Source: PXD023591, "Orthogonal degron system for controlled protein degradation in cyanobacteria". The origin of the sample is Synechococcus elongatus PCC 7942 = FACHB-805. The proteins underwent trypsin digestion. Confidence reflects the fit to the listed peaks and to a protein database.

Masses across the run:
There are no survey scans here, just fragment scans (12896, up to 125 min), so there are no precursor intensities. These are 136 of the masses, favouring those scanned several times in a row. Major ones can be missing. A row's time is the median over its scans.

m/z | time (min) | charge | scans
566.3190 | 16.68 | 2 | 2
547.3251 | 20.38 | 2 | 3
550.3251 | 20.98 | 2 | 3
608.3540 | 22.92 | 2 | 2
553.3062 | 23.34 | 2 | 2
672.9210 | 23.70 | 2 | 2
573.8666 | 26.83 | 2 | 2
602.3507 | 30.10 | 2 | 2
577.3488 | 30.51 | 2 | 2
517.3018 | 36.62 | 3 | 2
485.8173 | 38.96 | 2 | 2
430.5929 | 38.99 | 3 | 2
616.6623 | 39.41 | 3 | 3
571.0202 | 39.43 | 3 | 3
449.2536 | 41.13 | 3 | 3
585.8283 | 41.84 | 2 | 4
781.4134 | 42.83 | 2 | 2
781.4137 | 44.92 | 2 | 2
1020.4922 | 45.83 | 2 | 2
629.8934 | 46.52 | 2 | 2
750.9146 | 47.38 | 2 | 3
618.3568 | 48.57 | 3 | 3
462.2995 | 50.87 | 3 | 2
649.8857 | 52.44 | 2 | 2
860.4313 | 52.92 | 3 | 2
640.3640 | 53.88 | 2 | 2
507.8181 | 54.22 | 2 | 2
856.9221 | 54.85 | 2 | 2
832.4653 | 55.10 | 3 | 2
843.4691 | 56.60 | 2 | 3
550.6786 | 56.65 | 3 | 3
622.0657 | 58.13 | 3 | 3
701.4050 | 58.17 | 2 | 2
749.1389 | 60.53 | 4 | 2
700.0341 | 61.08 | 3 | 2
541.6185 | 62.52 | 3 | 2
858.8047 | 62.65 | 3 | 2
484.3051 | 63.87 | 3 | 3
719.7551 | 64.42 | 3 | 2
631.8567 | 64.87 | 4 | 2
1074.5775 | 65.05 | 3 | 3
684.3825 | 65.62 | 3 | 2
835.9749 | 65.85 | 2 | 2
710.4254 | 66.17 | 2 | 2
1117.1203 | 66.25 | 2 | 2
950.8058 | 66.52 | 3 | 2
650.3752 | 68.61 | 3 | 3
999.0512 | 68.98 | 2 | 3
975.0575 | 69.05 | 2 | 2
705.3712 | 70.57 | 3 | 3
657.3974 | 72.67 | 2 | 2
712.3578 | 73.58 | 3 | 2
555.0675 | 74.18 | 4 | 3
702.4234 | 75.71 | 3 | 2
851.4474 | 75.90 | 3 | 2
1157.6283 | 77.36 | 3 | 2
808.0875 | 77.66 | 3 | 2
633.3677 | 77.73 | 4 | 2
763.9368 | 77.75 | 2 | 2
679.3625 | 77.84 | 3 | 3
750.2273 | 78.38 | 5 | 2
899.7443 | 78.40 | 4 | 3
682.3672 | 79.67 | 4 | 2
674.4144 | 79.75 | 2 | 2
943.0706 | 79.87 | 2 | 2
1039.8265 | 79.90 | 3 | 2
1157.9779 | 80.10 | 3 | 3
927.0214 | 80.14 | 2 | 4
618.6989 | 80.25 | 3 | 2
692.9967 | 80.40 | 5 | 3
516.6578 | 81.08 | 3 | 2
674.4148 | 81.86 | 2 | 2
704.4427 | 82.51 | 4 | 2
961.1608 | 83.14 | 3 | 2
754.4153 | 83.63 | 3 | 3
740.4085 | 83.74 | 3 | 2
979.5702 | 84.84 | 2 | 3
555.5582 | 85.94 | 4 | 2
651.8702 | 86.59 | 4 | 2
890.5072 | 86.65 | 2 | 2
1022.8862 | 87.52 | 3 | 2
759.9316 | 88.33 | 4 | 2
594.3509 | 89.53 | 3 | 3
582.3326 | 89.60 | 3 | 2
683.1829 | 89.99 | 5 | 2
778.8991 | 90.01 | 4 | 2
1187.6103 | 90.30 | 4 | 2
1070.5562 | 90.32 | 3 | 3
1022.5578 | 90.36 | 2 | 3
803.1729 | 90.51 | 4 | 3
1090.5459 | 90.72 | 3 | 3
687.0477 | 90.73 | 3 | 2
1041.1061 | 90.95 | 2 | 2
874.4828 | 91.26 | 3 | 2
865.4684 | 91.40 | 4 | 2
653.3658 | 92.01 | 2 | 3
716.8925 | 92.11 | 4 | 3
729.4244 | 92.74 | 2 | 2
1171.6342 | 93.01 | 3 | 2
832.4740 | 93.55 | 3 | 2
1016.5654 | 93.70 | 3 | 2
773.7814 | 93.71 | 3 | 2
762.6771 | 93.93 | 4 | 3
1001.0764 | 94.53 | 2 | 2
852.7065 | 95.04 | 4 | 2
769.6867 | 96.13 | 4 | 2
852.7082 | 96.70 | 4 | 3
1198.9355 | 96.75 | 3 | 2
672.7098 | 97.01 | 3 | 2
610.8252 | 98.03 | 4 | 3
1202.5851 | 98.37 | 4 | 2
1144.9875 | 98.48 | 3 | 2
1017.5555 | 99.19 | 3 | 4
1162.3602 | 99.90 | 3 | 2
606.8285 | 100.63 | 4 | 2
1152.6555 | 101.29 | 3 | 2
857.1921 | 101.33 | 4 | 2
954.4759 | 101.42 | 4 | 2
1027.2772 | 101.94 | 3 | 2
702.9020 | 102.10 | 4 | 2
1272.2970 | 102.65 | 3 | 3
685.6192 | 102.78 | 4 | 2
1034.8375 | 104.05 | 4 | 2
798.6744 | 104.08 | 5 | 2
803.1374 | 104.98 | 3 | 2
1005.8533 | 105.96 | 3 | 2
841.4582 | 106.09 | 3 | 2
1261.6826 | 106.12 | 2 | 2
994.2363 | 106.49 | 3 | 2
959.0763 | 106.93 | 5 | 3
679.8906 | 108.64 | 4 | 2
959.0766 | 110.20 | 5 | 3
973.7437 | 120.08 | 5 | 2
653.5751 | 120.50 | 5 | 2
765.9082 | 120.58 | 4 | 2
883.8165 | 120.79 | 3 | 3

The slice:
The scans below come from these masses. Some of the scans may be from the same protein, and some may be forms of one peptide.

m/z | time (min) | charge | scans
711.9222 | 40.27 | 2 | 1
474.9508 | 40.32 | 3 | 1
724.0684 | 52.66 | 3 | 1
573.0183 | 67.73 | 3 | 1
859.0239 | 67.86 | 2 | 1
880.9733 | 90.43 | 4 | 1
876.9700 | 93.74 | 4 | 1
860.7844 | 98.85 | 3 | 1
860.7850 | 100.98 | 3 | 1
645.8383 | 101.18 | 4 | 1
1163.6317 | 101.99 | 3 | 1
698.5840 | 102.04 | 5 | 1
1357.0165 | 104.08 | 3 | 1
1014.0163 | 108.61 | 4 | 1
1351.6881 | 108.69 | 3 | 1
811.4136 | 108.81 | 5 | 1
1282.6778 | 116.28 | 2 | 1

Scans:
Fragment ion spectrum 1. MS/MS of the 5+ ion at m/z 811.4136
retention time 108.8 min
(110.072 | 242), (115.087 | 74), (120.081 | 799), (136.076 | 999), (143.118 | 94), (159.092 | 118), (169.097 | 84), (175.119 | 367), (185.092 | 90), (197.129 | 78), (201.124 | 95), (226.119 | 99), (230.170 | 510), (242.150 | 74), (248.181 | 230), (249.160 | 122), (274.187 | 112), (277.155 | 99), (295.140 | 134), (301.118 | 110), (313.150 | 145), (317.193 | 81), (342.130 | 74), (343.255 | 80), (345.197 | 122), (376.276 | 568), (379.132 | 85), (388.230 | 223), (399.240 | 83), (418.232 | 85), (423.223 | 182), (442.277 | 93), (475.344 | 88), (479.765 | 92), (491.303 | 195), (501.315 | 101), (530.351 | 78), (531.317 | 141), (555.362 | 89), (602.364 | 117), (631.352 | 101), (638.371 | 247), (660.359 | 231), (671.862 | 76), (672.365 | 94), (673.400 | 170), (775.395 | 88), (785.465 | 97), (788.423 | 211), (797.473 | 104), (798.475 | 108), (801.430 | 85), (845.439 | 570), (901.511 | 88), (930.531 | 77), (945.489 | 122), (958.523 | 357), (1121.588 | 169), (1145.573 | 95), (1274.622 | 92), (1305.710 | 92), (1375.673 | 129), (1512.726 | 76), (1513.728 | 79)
Interpretation: (+229.16)-GMLEQGIYLAPSQFEAGFTSLAHTEEDIDATLAAAR (very high)
What each peak is: 175.119 y1+ | 317.193 y3+ | 388.230 y4+ | 501.315 y5+ | 602.364 y6+ | 673.400 y7+ | 901.511 y9+ | 1145.573 y11+ | 1274.622 y12+ | 1375.673 y13+ | 1512.726 y14+ | 418.232 b2+ | 531.317 b3+ | 660.359 b4+ | 788.423 b5+ | 845.439 b6+ | 958.523 b7+ | 1121.588 b8+ | 1305.710 b10+ | 930.531 a7+ | 169.097 internal AP | 185.092 internal PS | 201.124 internal SL | 249.160 internal IY-CO | 277.155 internal IY | 295.140 internal PSQ-H2O | 313.150 internal PSQ | 110.072 imm H | 120.081 imm F | 136.076 imm Y | 230.170 tag ion | 1513.728 y14+ 13C

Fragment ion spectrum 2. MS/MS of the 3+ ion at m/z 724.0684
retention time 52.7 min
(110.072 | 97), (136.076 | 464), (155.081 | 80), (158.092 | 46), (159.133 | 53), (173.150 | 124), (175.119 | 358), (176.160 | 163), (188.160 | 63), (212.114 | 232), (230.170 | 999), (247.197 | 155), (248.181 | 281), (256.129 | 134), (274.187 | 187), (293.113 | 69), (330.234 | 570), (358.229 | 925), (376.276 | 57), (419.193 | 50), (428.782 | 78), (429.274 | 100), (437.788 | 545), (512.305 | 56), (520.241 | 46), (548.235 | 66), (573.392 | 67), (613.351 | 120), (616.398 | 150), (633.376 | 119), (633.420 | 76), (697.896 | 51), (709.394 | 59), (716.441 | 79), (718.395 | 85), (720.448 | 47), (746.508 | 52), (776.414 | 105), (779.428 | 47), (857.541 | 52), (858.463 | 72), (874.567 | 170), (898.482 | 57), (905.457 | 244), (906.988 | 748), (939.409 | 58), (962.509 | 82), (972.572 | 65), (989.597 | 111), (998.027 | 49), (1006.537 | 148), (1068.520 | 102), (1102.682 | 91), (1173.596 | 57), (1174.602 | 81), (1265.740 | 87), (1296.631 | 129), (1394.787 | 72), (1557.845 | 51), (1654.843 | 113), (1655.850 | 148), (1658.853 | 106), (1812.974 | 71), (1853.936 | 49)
Interpretation: (+229.16)-QPGTYEYLDQITK(+229.16)R (very high)
What each peak is: 175.119 y1+ | 633.420 y3+ | 746.508 y4+ | 874.567 y5+ | 437.788 y5++ | 989.597 y6+ | 1102.682 y7+ | 1265.740 y8+ | 633.376 y8++ | 1394.787 y9+ | 697.896 y9++ | 1557.845 y10+ | 779.428 y10++ | 858.463 y12++ | 1812.974 y13+ | 906.988 y13++ | 358.229 b1+ | 512.305 b3+ | 613.351 b4+ | 776.414 b5+ | 905.457 b6+ | 1068.520 b7+ | 1296.631 b9+ | 158.092 y1-NH3+ | 616.398 y3-NH3+ | 857.541 y5-NH3+ | 428.782 y5-H2O++ | 429.274 y5-NH3++ | 972.572 y6-NH3+ | 898.482 y13-NH3++ | 330.234 a1+ | 718.395 parent-NH3+++ | 155.081 internal PG | 256.129 internal PGT | 293.113 internal YE | 419.193 internal PGTY | 520.241 internal YLDQ | 548.235 internal PGTYE | 136.076 imm Y | 230.170 tag ion

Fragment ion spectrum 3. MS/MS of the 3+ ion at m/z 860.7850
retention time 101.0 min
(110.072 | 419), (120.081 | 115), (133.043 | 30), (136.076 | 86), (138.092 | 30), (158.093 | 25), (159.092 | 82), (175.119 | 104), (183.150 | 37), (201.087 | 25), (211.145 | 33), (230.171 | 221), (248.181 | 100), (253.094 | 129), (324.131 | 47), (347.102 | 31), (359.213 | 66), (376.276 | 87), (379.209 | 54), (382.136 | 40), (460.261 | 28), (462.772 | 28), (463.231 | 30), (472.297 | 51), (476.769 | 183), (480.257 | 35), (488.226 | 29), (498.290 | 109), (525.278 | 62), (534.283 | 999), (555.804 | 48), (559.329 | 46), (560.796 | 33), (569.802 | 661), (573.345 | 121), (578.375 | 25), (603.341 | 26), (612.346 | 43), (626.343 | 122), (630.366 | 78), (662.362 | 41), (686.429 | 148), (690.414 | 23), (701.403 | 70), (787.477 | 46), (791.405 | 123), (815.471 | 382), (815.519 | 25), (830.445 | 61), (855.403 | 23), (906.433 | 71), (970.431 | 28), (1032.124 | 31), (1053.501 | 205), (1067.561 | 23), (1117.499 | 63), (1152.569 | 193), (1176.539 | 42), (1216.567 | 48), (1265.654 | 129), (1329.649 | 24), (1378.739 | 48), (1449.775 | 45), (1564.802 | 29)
Interpretation: (+229.16)-EITLEHDALLVFDEVM(+15.99)TGFR (very high)
What each peak is: 175.119 y1+ | 379.209 y3+ | 480.257 y4+ | 855.403 y7+ | 970.431 y8+ | 1117.499 y9+ | 1216.567 y10+ | 1329.649 y11+ | 359.213 b1+ | 472.297 b2+ | 573.345 b3+ | 686.429 b4+ | 815.471 b5+ | 476.769 b6++ | 1067.561 b7+ | 534.283 b7++ | 569.802 b8++ | 626.343 b9++ | 158.093 y1-NH3+ | 463.231 y4-NH3+ | 662.362 y6-CH4SO+ | 791.405 y7-CH4SO+ | 906.433 y8-CH4SO+ | 1053.501 y9-CH4SO+ | 1152.569 y10-CH4SO+ | 1265.654 y11-CH4SO+ | 1378.739 y12-CH4SO+ | 1449.775 y13-CH4SO+ | 1564.802 y14-CH4SO+ | 525.278 b7-H2O++ | 560.796 b8-H2O++ | 787.477 a5+ | 253.094 internal HD | 324.131 internal HDA | 382.136 internal EHD | 110.072 imm H | 120.081 imm F | 230.171 tag ion
Another precursor seems to contribute: (+229.16)-ETVAAEC(+57.02)ADMGWGQFK(+229.16)PLLAEAAIEALRPIQTK(+229.16) (5+, m/z 861.28): 376.276 y1+ | 460.261 b2+ | 559.329 b3+ | 630.366 b4+ | 701.403 b5+ | 815.519 y5+ | 830.445 b6+ | 1176.539 b9+

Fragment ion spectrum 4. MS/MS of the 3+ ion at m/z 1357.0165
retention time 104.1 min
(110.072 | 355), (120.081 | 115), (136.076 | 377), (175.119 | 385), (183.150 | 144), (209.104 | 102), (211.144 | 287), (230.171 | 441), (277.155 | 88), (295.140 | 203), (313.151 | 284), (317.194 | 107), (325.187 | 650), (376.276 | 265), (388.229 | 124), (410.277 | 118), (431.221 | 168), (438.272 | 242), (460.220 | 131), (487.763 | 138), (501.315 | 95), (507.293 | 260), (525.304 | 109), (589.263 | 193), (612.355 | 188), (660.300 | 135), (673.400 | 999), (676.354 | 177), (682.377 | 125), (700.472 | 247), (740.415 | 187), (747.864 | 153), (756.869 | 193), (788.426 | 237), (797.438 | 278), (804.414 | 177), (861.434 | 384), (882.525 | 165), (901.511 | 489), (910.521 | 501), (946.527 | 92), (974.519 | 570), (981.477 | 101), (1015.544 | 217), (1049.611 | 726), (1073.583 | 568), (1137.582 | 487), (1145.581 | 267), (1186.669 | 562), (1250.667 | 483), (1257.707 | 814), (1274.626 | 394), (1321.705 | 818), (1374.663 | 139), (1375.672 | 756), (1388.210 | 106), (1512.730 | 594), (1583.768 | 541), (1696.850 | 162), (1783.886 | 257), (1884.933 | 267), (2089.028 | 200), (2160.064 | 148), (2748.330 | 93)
Relative to scan 1, this peptide measures about 16.00 Da heavier. Recurring here: scan 1's y4+, y5+, y7+, y9+, y11+, y12+, y13+ and y14+. Shifted by that mass: that scan's b4+ to 676.354, b5+ to 804.414, b6+ to 861.434, b7+ to 974.519, b8+ to 1137.582.
Interpretation: (+229.16)-GM(+15.99)LEQGIYLAPSQFEAGFTSLAHTEEDIDATLAAAR (very high)
What each peak is: 175.119 y1+ | 317.194 y3+ | 388.229 y4+ | 501.315 y5+ | 673.400 y7+ | 788.426 y8+ | 901.511 y9+ | 1145.581 y11+ | 1274.626 y12+ | 1375.672 y13+ | 1512.730 y14+ | 756.869 y14++ | 1583.768 y15+ | 1696.850 y16+ | 1783.886 y17+ | 1884.933 y18+ | 2089.028 y20+ | 2160.064 y21+ | 2748.330 y26+ | 1374.663 y26++ | 676.354 b4+ | 804.414 b5+ | 861.434 b6+ | 974.519 b7+ | 1137.582 b8+ | 1250.667 b9+ | 1321.705 b10+ | 747.864 y14-H2O++ | 612.355 b4-CH4SO+ | 740.415 b5-CH4SO+ | 797.438 b6-CH4SO+ | 910.521 b7-CH4SO+ | 1073.583 b8-CH4SO+ | 1186.669 b9-CH4SO+ | 1257.707 b10-CH4SO+ | 946.527 a7+ | 209.104 internal AH | 277.155 internal IY | 295.140 internal PSQ-H2O | 313.151 internal PSQ | 460.220 internal PSQF | 589.263 internal PSQFE | 660.300 internal PSQFEA | 110.072 imm H | 120.081 imm F | 136.076 imm Y | 230.171 tag ion

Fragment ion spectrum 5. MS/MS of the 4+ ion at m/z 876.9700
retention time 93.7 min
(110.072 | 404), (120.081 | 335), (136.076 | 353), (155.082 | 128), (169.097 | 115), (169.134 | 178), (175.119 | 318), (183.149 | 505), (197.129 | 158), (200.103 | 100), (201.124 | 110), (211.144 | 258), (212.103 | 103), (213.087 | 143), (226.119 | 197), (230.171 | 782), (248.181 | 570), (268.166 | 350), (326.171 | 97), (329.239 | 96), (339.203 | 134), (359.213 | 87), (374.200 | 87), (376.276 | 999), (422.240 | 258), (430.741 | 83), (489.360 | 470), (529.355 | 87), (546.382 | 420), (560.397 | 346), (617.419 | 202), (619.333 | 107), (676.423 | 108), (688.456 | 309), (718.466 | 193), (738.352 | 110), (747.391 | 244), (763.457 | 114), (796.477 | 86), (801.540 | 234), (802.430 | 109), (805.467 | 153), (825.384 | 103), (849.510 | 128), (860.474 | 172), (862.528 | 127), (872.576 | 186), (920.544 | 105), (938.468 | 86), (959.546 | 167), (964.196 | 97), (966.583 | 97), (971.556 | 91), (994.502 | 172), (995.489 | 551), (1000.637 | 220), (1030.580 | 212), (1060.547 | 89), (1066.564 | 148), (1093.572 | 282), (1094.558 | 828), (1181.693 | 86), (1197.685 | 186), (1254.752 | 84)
Interpretation: (+229.16)-EIM(+15.99)QLVAPAGPMYQAGTLSGNPLAMTAGIK(+229.16) (high)
What each peak is: 376.276 y1+ | 489.360 y2+ | 546.382 y3+ | 617.419 y4+ | 718.466 y5+ | 849.510 y6+ | 920.544 y7+ | 359.213 b1+ | 619.333 b3+ | 747.391 b4+ | 860.474 b5+ | 959.546 b6+ | 1030.580 b7+ | 529.355 y3-NH3+ | 796.477 b5-CH4SO+ | 966.583 b7-CH4SO+ | 226.119 internal PAG | 268.166 internal VAP | 339.203 internal VAPA | 136.076 imm Y | 230.171 tag ion

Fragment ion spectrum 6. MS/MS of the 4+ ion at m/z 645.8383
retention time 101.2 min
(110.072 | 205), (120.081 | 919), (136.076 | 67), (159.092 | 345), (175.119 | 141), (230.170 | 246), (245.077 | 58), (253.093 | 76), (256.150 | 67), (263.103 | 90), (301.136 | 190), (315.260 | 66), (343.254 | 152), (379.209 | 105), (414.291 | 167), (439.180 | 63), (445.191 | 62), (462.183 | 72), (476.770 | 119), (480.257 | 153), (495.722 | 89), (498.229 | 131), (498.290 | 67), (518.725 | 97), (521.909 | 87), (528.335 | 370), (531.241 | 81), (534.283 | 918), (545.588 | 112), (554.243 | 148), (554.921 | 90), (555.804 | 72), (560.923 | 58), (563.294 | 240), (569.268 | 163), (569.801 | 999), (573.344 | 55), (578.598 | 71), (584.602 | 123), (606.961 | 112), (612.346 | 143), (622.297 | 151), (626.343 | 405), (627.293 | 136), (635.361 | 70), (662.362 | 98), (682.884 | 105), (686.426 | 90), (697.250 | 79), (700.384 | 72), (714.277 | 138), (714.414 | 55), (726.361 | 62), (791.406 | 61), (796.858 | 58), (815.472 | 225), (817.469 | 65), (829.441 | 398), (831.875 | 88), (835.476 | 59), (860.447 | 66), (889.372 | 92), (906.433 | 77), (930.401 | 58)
Same neutral mass as scan 3, at another charge and at about the same time. Recurring here: that scan's b5+, b6++, b7++, b8++, b9++, y1+, y3+ and y4+.
Interpretation: (+229.16)-EITLEHDALLVFDEVM(+15.99)TGFR (high)
What each peak is: 175.119 y1+ | 379.209 y3+ | 480.257 y4+ | 627.293 y5+ | 726.361 y6+ | 573.344 b3+ | 686.426 b4+ | 815.472 b5+ | 476.770 b6++ | 534.283 b7++ | 569.801 b8++ | 626.343 b9++ | 682.884 b10++ | 563.294 y5-CH4SO+ | 662.362 y6-CH4SO+ | 791.406 y7-CH4SO+ | 906.433 y8-CH4SO+ | 245.077 internal DE | 253.093 internal HD | 263.103 internal FD | 110.072 imm H | 120.081 imm F | 230.170 tag ion

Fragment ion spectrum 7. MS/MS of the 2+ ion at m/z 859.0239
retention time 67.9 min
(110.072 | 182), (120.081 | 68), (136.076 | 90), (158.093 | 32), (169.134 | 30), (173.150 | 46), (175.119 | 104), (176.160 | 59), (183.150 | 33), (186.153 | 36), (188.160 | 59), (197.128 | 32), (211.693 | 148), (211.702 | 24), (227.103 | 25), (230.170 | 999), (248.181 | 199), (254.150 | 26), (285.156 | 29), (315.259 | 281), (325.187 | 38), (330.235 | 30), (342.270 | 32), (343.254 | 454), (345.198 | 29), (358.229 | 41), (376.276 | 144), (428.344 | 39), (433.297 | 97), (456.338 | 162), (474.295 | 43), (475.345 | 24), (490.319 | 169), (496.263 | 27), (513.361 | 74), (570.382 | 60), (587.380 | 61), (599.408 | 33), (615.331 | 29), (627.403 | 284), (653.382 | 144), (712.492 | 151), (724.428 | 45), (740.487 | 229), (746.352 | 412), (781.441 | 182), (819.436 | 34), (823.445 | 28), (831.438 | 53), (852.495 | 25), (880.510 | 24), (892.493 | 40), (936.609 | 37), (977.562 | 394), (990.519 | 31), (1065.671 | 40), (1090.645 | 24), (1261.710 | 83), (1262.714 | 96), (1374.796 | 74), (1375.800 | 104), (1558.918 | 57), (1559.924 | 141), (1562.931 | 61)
Interpretation: (+229.16)-IIGGGLPVGAYGGK(+229.16) (very high)
What each peak is: 376.276 y1+ | 433.297 y2+ | 490.319 y3+ | 653.382 y4+ | 781.441 y6+ | 880.510 y7+ | 977.562 y8+ | 1090.645 y9+ | 1261.710 y12+ | 1374.796 y13+ | 343.254 b1+ | 456.338 b2+ | 513.361 b3+ | 570.382 b4+ | 627.403 b5+ | 740.487 b6+ | 936.609 b8+ | 315.259 a1+ | 428.344 a2+ | 599.408 a5+ | 712.492 a6+ | 169.134 internal PV-CO | 197.128 internal PV | 254.150 internal PVG | 285.156 internal IGGG | 325.187 internal GGLP | 136.076 imm Y | 230.170 tag ion | 1262.714 y12+ 13C | 1375.800 y13+ 13C

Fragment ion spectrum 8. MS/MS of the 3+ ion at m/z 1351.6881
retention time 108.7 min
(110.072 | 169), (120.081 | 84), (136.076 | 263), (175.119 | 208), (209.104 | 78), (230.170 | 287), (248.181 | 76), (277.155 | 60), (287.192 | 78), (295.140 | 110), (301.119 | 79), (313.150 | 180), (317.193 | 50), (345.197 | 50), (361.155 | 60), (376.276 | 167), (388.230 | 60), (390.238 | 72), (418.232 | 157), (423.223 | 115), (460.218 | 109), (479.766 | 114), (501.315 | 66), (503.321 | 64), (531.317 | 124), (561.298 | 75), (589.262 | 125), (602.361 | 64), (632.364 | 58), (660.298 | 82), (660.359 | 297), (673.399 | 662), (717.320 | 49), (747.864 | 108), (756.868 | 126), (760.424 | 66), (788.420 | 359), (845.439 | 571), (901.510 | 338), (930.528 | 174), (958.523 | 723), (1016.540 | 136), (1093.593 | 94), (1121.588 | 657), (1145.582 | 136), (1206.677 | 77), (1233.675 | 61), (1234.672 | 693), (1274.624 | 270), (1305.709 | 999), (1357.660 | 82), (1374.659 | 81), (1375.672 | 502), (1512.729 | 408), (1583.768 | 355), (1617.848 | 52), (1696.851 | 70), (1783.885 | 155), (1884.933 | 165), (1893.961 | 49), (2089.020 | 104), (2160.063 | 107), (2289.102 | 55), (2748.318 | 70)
The same neutral mass as scan 1, at another charge and at about the same time. The peaks in common include scan 1's y5+, y6+, y7+, y9+, y11+, y12+, y13+ and y14+.
Interpretation: (+229.16)-GMLEQGIYLAPSQFEAGFTSLAHTEEDIDATLAAAR (high)
What each peak is: 175.119 y1+ | 317.193 y3+ | 388.230 y4+ | 501.315 y5+ | 602.361 y6+ | 673.399 y7+ | 901.510 y9+ | 1016.540 y10+ | 1145.582 y11+ | 1274.624 y12+ | 1375.672 y13+ | 1512.729 y14+ | 756.868 y14++ | 1583.768 y15+ | 1696.851 y16+ | 1783.885 y17+ | 1884.933 y18+ | 2089.020 y20+ | 2160.063 y21+ | 2289.102 y22+ | 2748.318 y26+ | 1374.659 y26++ | 287.192 b1+ | 418.232 b2+ | 531.317 b3+ | 660.359 b4+ | 788.420 b5+ | 845.439 b6+ | 958.523 b7+ | 1121.588 b8+ | 1234.672 b9+ | 1305.709 b10+ | 1617.848 b13+ | 1893.961 b15+ | 1357.660 y13-H2O+ | 747.864 y14-H2O++ | 390.238 a2+ | 503.321 a3+ | 632.364 a4+ | 760.424 a5+ | 930.528 a7+ | 1093.593 a8+ | 1206.677 a9+ | 209.104 internal AH | 277.155 internal IY | 295.140 internal PSQ-H2O | 313.150 internal PSQ | 460.218 internal PSQF | 589.262 internal PSQFE | 660.298 internal PSQFEA | 110.072 imm H | 120.081 imm F | 136.076 imm Y | 230.170 tag ion

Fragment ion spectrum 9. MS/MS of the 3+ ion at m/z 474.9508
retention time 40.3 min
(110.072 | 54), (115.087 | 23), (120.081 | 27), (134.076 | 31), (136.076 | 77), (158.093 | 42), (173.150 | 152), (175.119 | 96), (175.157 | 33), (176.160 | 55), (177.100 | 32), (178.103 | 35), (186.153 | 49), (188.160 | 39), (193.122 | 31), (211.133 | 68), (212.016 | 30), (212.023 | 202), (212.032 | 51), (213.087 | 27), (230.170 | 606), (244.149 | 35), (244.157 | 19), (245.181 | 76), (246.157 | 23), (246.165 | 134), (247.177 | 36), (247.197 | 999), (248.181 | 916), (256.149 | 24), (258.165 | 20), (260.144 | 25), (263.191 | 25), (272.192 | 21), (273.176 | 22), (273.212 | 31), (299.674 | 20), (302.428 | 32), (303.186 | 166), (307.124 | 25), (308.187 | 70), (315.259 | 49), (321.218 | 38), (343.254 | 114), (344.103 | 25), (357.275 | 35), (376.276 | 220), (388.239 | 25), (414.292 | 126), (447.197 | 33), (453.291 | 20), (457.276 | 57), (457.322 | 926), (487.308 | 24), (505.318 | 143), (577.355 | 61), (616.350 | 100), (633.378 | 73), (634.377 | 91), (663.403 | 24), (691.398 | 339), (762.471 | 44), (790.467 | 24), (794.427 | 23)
Interpretation: (+229.16)-IAYGGVQEK(+229.16) (very high)
What each peak is: 376.276 y1+ | 505.318 y2+ | 633.378 y3+ | 343.254 b1+ | 414.292 b2+ | 577.355 b3+ | 634.377 b4+ | 691.398 b5+ | 790.467 b6+ | 487.308 y2-H2O+ | 244.157 y2-H2O++ | 616.350 y3-NH3+ | 308.187 y3-H2O++ | 315.259 a1+ | 663.403 a5+ | 762.471 a6+ | 136.076 imm Y | 230.170 tag ion

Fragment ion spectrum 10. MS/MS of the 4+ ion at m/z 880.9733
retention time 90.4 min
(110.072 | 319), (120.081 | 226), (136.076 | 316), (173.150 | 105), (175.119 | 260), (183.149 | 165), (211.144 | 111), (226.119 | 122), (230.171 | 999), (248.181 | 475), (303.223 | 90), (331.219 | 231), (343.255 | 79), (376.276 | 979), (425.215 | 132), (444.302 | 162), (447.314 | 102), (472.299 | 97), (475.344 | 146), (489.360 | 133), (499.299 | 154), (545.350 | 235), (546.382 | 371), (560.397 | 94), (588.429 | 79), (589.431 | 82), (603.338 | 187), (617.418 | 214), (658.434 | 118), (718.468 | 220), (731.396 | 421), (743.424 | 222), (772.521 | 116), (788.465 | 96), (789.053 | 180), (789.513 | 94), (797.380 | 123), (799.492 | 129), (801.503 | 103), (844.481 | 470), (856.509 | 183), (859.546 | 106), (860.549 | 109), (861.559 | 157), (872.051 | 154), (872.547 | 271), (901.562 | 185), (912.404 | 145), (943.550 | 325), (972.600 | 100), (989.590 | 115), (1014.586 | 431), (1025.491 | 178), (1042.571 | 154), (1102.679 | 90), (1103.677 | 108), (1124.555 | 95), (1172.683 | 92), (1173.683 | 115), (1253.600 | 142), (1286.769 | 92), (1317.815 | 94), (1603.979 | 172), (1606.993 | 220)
Against scan 5, the neutral mass is about 16.01 Da heavier. Recurring here: scan 5's y1+, y2+, y3+, y4+ and y5+.
Interpretation: (+229.16)-EIMQLVAPAGPM(+15.99)YQAGTLSGNPLAM(+15.99)TAGIK(+229.16) (high)
What each peak is: 376.276 y1+ | 489.360 y2+ | 546.382 y3+ | 617.418 y4+ | 718.468 y5+ | 472.299 b2+ | 603.338 b3+ | 731.396 b4+ | 844.481 b5+ | 943.550 b6+ | 1014.586 b7+ | 801.503 y6-CH4SO+ | 331.219 a1+ | 444.302 a2+ | 226.119 internal PAG | 136.076 imm Y | 230.171 tag ion
Another precursor seems to contribute: (+229.16)-TLTLLEAAELVK(+229.16) (2+, m/z 880.05): 475.344 y2+ | 545.350 b3+ | 588.429 y3+ | 658.434 b4+ | 859.546 y6+

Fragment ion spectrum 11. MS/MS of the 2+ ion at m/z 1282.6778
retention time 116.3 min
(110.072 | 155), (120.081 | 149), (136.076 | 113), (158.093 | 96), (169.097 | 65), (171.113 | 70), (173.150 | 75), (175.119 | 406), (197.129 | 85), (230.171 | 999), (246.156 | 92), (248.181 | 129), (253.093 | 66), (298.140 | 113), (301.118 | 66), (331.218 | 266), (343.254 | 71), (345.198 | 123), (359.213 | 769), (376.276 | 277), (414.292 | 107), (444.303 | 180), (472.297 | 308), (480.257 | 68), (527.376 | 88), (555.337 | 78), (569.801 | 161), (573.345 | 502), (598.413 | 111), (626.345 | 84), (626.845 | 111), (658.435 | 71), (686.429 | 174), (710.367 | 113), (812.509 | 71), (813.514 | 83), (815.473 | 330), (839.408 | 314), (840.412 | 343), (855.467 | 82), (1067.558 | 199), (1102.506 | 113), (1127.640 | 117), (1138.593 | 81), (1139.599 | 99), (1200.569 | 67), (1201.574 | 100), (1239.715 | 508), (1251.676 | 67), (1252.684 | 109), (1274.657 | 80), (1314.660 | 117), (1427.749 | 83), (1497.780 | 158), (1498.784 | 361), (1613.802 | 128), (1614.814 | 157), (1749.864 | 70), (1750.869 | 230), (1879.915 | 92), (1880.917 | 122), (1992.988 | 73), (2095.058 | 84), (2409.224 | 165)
Compared with scan 6, this peptide measures about 15.98 Da lighter. Recurring here: that scan's b3+, b4+, b5+, y1+ and y4+. Shifted by that mass: that scan's y6+ to 710.367.
Interpretation: (+229.16)-EITLEHDALLVFDEVMTGFR (high)
What each peak is: 175.119 y1+ | 480.257 y4+ | 710.367 y6+ | 839.408 y7+ | 1200.569 y10+ | 1497.780 y13+ | 1749.864 y15+ | 359.213 b1+ | 472.297 b2+ | 573.345 b3+ | 686.429 b4+ | 815.473 b5+ | 1067.558 b7+ | 1138.593 b8+ | 1251.676 b9+ | 158.093 y1-NH3+ | 555.337 b3-H2O+ | 331.218 a1+ | 444.303 a2+ | 658.435 a4+ | 253.093 internal HD | 110.072 imm H | 120.081 imm F | 230.171 tag ion | 1139.599 b8+ 13C | 1201.574 y10+ 13C

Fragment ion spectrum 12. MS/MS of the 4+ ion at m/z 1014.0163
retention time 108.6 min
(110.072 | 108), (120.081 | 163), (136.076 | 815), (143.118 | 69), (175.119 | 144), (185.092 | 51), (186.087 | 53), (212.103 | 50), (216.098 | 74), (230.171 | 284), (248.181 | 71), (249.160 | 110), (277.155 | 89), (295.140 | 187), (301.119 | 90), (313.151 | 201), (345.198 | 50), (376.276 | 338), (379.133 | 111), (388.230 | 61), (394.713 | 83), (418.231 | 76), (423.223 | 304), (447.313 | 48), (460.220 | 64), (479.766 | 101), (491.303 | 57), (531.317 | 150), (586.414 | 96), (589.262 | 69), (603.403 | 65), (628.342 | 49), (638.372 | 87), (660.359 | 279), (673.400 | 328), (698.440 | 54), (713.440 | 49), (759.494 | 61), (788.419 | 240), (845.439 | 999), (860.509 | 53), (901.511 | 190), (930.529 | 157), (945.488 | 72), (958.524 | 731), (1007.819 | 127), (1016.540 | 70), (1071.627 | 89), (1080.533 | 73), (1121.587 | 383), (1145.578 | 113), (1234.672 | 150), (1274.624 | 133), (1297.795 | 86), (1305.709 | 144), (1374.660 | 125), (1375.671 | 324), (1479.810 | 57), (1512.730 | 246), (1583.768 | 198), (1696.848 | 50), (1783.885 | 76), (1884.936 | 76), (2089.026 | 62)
The same neutral mass as scan 1, in a different charge state and at about the same time. Recurring here: that scan's y1+, y4+, y7+, y9+, y11+, y12+, y13+ and y14+.
Interpretation: (+229.16)-GMLEQGIYLAPSQFEAGFTSLAHTEEDIDATLAAAR (very high)
What each peak is: 175.119 y1+ | 388.230 y4+ | 673.400 y7+ | 394.713 y8++ | 901.511 y9+ | 1016.540 y10+ | 1145.578 y11+ | 1274.624 y12+ | 1375.671 y13+ | 1512.730 y14+ | 1583.768 y15+ | 1696.848 y16+ | 1783.885 y17+ | 1884.936 y18+ | 2089.026 y20+ | 1080.533 y21++ | 1374.660 y26++ | 418.231 b2+ | 531.317 b3+ | 660.359 b4+ | 788.419 b5+ | 845.439 b6+ | 958.524 b7+ | 1121.587 b8+ | 1234.672 b9+ | 1305.709 b10+ | 930.529 a7+ | 185.092 internal PS | 186.087 internal QG | 216.098 internal SQ | 249.160 internal IY-CO | 277.155 internal IY | 295.140 internal PSQ-H2O | 313.151 internal PSQ | 460.220 internal PSQF | 589.262 internal PSQFE | 110.072 imm H | 120.081 imm F | 136.076 imm Y | 230.171 tag ion

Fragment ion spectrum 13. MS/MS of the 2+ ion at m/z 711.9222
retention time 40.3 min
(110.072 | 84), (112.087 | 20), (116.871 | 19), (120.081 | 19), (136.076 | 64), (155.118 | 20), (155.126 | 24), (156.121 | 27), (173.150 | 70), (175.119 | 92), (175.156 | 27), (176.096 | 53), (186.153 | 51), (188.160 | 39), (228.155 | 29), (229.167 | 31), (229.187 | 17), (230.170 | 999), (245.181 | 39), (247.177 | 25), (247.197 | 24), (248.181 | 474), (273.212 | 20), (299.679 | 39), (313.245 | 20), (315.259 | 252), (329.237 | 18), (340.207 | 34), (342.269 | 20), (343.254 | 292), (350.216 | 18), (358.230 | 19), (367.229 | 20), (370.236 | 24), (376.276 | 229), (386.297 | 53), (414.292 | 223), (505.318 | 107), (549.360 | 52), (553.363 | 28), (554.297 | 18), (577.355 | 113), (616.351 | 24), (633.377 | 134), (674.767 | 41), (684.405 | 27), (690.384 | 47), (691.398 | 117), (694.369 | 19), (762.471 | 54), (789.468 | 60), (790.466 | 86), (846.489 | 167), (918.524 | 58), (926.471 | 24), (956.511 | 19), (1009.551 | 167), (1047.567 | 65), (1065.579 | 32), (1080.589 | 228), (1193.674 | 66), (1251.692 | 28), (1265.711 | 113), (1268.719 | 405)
The same neutral mass as scan 9, in a different charge state and at about the same time. Shared peaks include scan 9's b1+, b2+, b3+, b5+, b6+, y1+, y2+ and y3+.
Interpretation: (+229.16)-IAYGGVQEK(+229.16) (very high)
What each peak is: 376.276 y1+ | 505.318 y2+ | 633.377 y3+ | 789.468 y5+ | 846.489 y6+ | 1009.551 y7+ | 1080.589 y8+ | 343.254 b1+ | 414.292 b2+ | 577.355 b3+ | 691.398 b5+ | 790.466 b6+ | 918.524 b7+ | 1047.567 b8+ | 616.351 y3-NH3+ | 315.259 a1+ | 386.297 a2+ | 549.360 a3+ | 762.471 a6+ | 136.076 imm Y | 230.170 tag ion

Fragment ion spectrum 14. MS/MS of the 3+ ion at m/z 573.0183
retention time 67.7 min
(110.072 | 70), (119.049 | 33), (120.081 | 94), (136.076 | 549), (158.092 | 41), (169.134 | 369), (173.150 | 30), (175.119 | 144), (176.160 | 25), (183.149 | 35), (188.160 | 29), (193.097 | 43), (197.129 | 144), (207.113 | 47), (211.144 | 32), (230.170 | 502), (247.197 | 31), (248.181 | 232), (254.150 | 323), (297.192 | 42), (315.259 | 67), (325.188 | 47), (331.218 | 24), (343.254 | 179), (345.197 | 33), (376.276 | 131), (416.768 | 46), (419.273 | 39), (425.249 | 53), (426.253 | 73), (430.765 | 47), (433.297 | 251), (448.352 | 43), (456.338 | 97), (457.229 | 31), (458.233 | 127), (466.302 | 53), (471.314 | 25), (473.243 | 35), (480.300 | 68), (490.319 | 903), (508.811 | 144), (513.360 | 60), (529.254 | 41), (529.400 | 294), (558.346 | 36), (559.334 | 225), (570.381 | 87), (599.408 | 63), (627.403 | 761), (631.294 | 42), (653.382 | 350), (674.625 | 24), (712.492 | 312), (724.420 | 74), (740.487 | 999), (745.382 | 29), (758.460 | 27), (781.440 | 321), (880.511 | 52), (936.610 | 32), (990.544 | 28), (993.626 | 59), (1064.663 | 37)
Same neutral mass as scan 7, at another charge and at about the same time. Recurring here: that scan's b6+, b8+, y1+, y2+, y3+, y4+, y6+ and y7+.
Interpretation: (+229.16)-IIGGGLPVGAYGGK(+229.16) (very high)
What each peak is: 376.276 y1+ | 433.297 y2+ | 490.319 y3+ | 653.382 y4+ | 724.420 y5+ | 781.440 y6+ | 880.511 y7+ | 343.254 b1+ | 456.338 b2+ | 513.360 b3+ | 570.381 b4+ | 627.403 b5+ | 740.487 b6+ | 936.610 b8+ | 993.626 b9+ | 1064.663 b10+ | 315.259 a1+ | 599.408 a5+ | 712.492 a6+ | 169.134 internal PV-CO | 183.149 internal LP-CO | 197.129 internal PV | 211.144 internal LP | 254.150 internal PVG | 325.188 internal GGLP | 136.076 imm Y | 230.170 tag ion

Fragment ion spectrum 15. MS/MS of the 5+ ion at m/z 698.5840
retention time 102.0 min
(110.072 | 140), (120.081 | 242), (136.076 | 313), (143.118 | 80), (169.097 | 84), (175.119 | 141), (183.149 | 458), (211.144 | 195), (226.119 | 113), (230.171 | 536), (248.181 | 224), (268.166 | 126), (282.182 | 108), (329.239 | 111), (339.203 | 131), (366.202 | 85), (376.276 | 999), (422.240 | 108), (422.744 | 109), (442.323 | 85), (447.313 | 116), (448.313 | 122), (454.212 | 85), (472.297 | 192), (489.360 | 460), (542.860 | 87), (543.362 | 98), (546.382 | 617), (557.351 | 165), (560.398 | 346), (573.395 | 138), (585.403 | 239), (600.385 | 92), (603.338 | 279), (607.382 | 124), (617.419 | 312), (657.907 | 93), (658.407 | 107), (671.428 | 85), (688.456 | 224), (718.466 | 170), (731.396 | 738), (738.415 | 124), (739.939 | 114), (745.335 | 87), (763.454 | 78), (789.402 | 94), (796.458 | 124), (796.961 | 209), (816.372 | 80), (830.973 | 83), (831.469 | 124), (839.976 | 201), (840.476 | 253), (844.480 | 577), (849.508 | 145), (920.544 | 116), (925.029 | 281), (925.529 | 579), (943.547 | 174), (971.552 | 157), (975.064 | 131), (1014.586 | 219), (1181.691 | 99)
Against scan 5, this peptide measures about 15.97 Da lighter. The peaks in common include scan 5's y1+, y2+, y3+, y4+, y5+, y6+ and y7+.
Interpretation: (+229.16)-EIMQLVAPAGPMYQAGTLSGNPLAMTAGIK(+229.16) (high)
What each peak is: 376.276 y1+ | 489.360 y2+ | 546.382 y3+ | 617.419 y4+ | 718.466 y5+ | 849.508 y6+ | 920.544 y7+ | 472.297 b2+ | 603.338 b3+ | 731.396 b4+ | 844.480 b5+ | 943.547 b6+ | 1014.586 b7+ | 169.097 internal AP | 183.149 internal PL-CO | 211.144 internal PL | 226.119 internal PAG | 268.166 internal VAP | 282.182 internal PLA | 339.203 internal VAPA | 454.212 internal PAGPM | 136.076 imm Y | 230.171 tag ion

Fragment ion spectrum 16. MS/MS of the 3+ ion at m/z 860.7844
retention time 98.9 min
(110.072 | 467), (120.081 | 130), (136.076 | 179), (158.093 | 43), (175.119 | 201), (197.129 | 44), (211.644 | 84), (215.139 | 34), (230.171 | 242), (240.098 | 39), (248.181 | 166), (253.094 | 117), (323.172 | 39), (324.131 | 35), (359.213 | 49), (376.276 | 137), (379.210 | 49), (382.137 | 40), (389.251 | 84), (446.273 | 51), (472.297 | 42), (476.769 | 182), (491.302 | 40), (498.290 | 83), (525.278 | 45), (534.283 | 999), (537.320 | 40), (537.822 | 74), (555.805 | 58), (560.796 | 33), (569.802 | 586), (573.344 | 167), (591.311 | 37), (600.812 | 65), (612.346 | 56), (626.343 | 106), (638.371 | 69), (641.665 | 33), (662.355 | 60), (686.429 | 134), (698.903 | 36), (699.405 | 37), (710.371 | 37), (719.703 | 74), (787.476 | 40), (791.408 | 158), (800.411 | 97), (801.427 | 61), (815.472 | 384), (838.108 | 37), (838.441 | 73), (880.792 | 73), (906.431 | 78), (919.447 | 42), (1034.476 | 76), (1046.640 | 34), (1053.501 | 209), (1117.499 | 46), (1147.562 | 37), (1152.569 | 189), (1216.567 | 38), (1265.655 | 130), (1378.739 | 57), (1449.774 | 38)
Same precursor as scan 3, but 2 min earlier. Recurring here: that scan's b6++, b7++, b8++, b9++, y1+, y3+, y9+ and y10+.
Interpretation: (+229.16)-EITLEHDALLVFDEVM(+15.99)TGFR (very high)
What each peak is: 175.119 y1+ | 379.210 y3+ | 1117.499 y9+ | 1216.567 y10+ | 359.213 b1+ | 472.297 b2+ | 573.344 b3+ | 686.429 b4+ | 815.472 b5+ | 476.769 b6++ | 534.283 b7++ | 569.802 b8++ | 626.343 b9++ | 158.093 y1-NH3+ | 791.408 y7-CH4SO+ | 906.431 y8-CH4SO+ | 1053.501 y9-CH4SO+ | 1152.569 y10-CH4SO+ | 1265.655 y11-CH4SO+ | 1378.739 y12-CH4SO+ | 1449.774 y13-CH4SO+ | 525.278 b7-H2O++ | 560.796 b8-H2O++ | 787.476 a5+ | 197.129 internal IT-H2O | 215.139 internal IT | 253.094 internal HD | 324.131 internal HDA | 382.137 internal EHD | 110.072 imm H | 120.081 imm F | 230.171 tag ion

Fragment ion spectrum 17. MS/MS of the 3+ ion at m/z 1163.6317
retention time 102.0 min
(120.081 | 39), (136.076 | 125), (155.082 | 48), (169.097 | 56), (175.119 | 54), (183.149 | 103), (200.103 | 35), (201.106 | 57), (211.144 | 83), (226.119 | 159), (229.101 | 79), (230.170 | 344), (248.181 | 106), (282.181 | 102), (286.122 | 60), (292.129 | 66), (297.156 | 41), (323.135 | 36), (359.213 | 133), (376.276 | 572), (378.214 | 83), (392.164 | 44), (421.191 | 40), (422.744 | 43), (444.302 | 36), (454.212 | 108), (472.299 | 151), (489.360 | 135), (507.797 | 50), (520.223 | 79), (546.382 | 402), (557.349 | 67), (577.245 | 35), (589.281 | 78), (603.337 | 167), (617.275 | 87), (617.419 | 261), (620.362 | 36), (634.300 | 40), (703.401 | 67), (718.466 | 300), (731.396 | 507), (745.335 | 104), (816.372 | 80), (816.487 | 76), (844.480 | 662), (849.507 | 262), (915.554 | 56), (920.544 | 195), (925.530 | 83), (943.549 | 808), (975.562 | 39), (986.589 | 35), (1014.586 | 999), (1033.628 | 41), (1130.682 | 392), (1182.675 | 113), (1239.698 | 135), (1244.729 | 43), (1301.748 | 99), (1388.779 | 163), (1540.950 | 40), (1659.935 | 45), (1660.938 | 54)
Same neutral mass as scan 15, in a different charge state and at about the same time. Shared peaks include scan 15's b7+, y1+, y2+, y3+, y4+, y5+, y6+ and y7+.
Interpretation: (+229.16)-EIMQLVAPAGPMYQAGTLSGNPLAMTAGIK(+229.16) (very high)
What each peak is: 376.276 y1+ | 489.360 y2+ | 546.382 y3+ | 617.419 y4+ | 718.466 y5+ | 849.507 y6+ | 920.544 y7+ | 1033.628 y8+ | 1130.682 y9+ | 1244.729 y10+ | 1301.748 y11+ | 1388.779 y12+ | 1659.935 y15+ | 359.213 b1+ | 472.299 b2+ | 603.337 b3+ | 731.396 b4+ | 844.480 b5+ | 943.549 b6+ | 1014.586 b7+ | 1182.675 b9+ | 1239.698 b10+ | 925.530 b6-H2O+ | 444.302 a2+ | 703.401 a4+ | 816.487 a5+ | 915.554 a6+ | 986.589 a7+ | 155.082 internal GP | 169.097 internal AP | 183.149 internal PL-CO | 200.103 internal QA | 201.106 internal PM-CO | 211.144 internal PL | 226.119 internal PAG | 229.101 internal PM | 282.181 internal PLA | 286.122 internal GPM | 292.129 internal YQ | 297.156 internal APAG | 392.164 internal PMY | 454.212 internal PAGPM | 520.223 internal PMYQ | 617.275 internal PAGPMY | 136.076 imm Y | 230.170 tag ion | 1660.938 y15+ 13C

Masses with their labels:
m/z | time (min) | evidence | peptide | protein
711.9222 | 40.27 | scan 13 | (+229.16)-IAYGGVQEK(+229.16) | hemL
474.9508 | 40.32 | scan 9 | (+229.16)-IAYGGVQEK(+229.16) | hemL
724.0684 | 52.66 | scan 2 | (+229.16)-QPGTYEYLDQITK(+229.16)R | hemL
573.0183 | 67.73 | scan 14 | (+229.16)-IIGGGLPVGAYGGK(+229.16) | hemL
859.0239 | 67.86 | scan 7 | (+229.16)-IIGGGLPVGAYGGK(+229.16) | hemL
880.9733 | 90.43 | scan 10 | (+229.16)-EIMQLVAPAGPM(+15.99)YQAGTLSGNPLAM(+15.99)TAGIK(+229.16) | hemL
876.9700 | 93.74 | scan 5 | (+229.16)-EIM(+15.99)QLVAPAGPMYQAGTLSGNPLAMTAGIK(+229.16) | hemL
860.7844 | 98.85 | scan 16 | (+229.16)-EITLEHDALLVFDEVM(+15.99)TGFR | hemL
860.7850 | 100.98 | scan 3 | (+229.16)-EITLEHDALLVFDEVM(+15.99)TGFR | hemL
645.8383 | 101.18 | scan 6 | (+229.16)-EITLEHDALLVFDEVM(+15.99)TGFR | hemL
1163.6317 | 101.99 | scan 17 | (+229.16)-EIMQLVAPAGPMYQAGTLSGNPLAMTAGIK(+229.16) | hemL
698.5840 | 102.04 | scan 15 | (+229.16)-EIMQLVAPAGPMYQAGTLSGNPLAMTAGIK(+229.16) | hemL
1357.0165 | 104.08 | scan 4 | (+229.16)-GM(+15.99)LEQGIYLAPSQFEAGFTSLAHTEEDIDATLAAAR | hemL
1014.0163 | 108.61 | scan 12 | (+229.16)-GMLEQGIYLAPSQFEAGFTSLAHTEEDIDATLAAAR | hemL
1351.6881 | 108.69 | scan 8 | (+229.16)-GMLEQGIYLAPSQFEAGFTSLAHTEEDIDATLAAAR | hemL
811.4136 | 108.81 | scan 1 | (+229.16)-GMLEQGIYLAPSQFEAGFTSLAHTEEDIDATLAAAR | hemL
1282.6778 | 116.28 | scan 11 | (+229.16)-EITLEHDALLVFDEVMTGFR | hemL

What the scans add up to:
- Scans 1, 2, 3, 4, 5, 6, 7, 8, 9, 10, 11, 12, 13, 14, 15, 16 and 17: 6 peptides of Glutamate-1-semialdehyde 2,1-aminomutase (hemL, Q31QJ2). These scans cover residues 233-261, 274-287, 289-318, 325-338 and 392-427 of its 433 residues.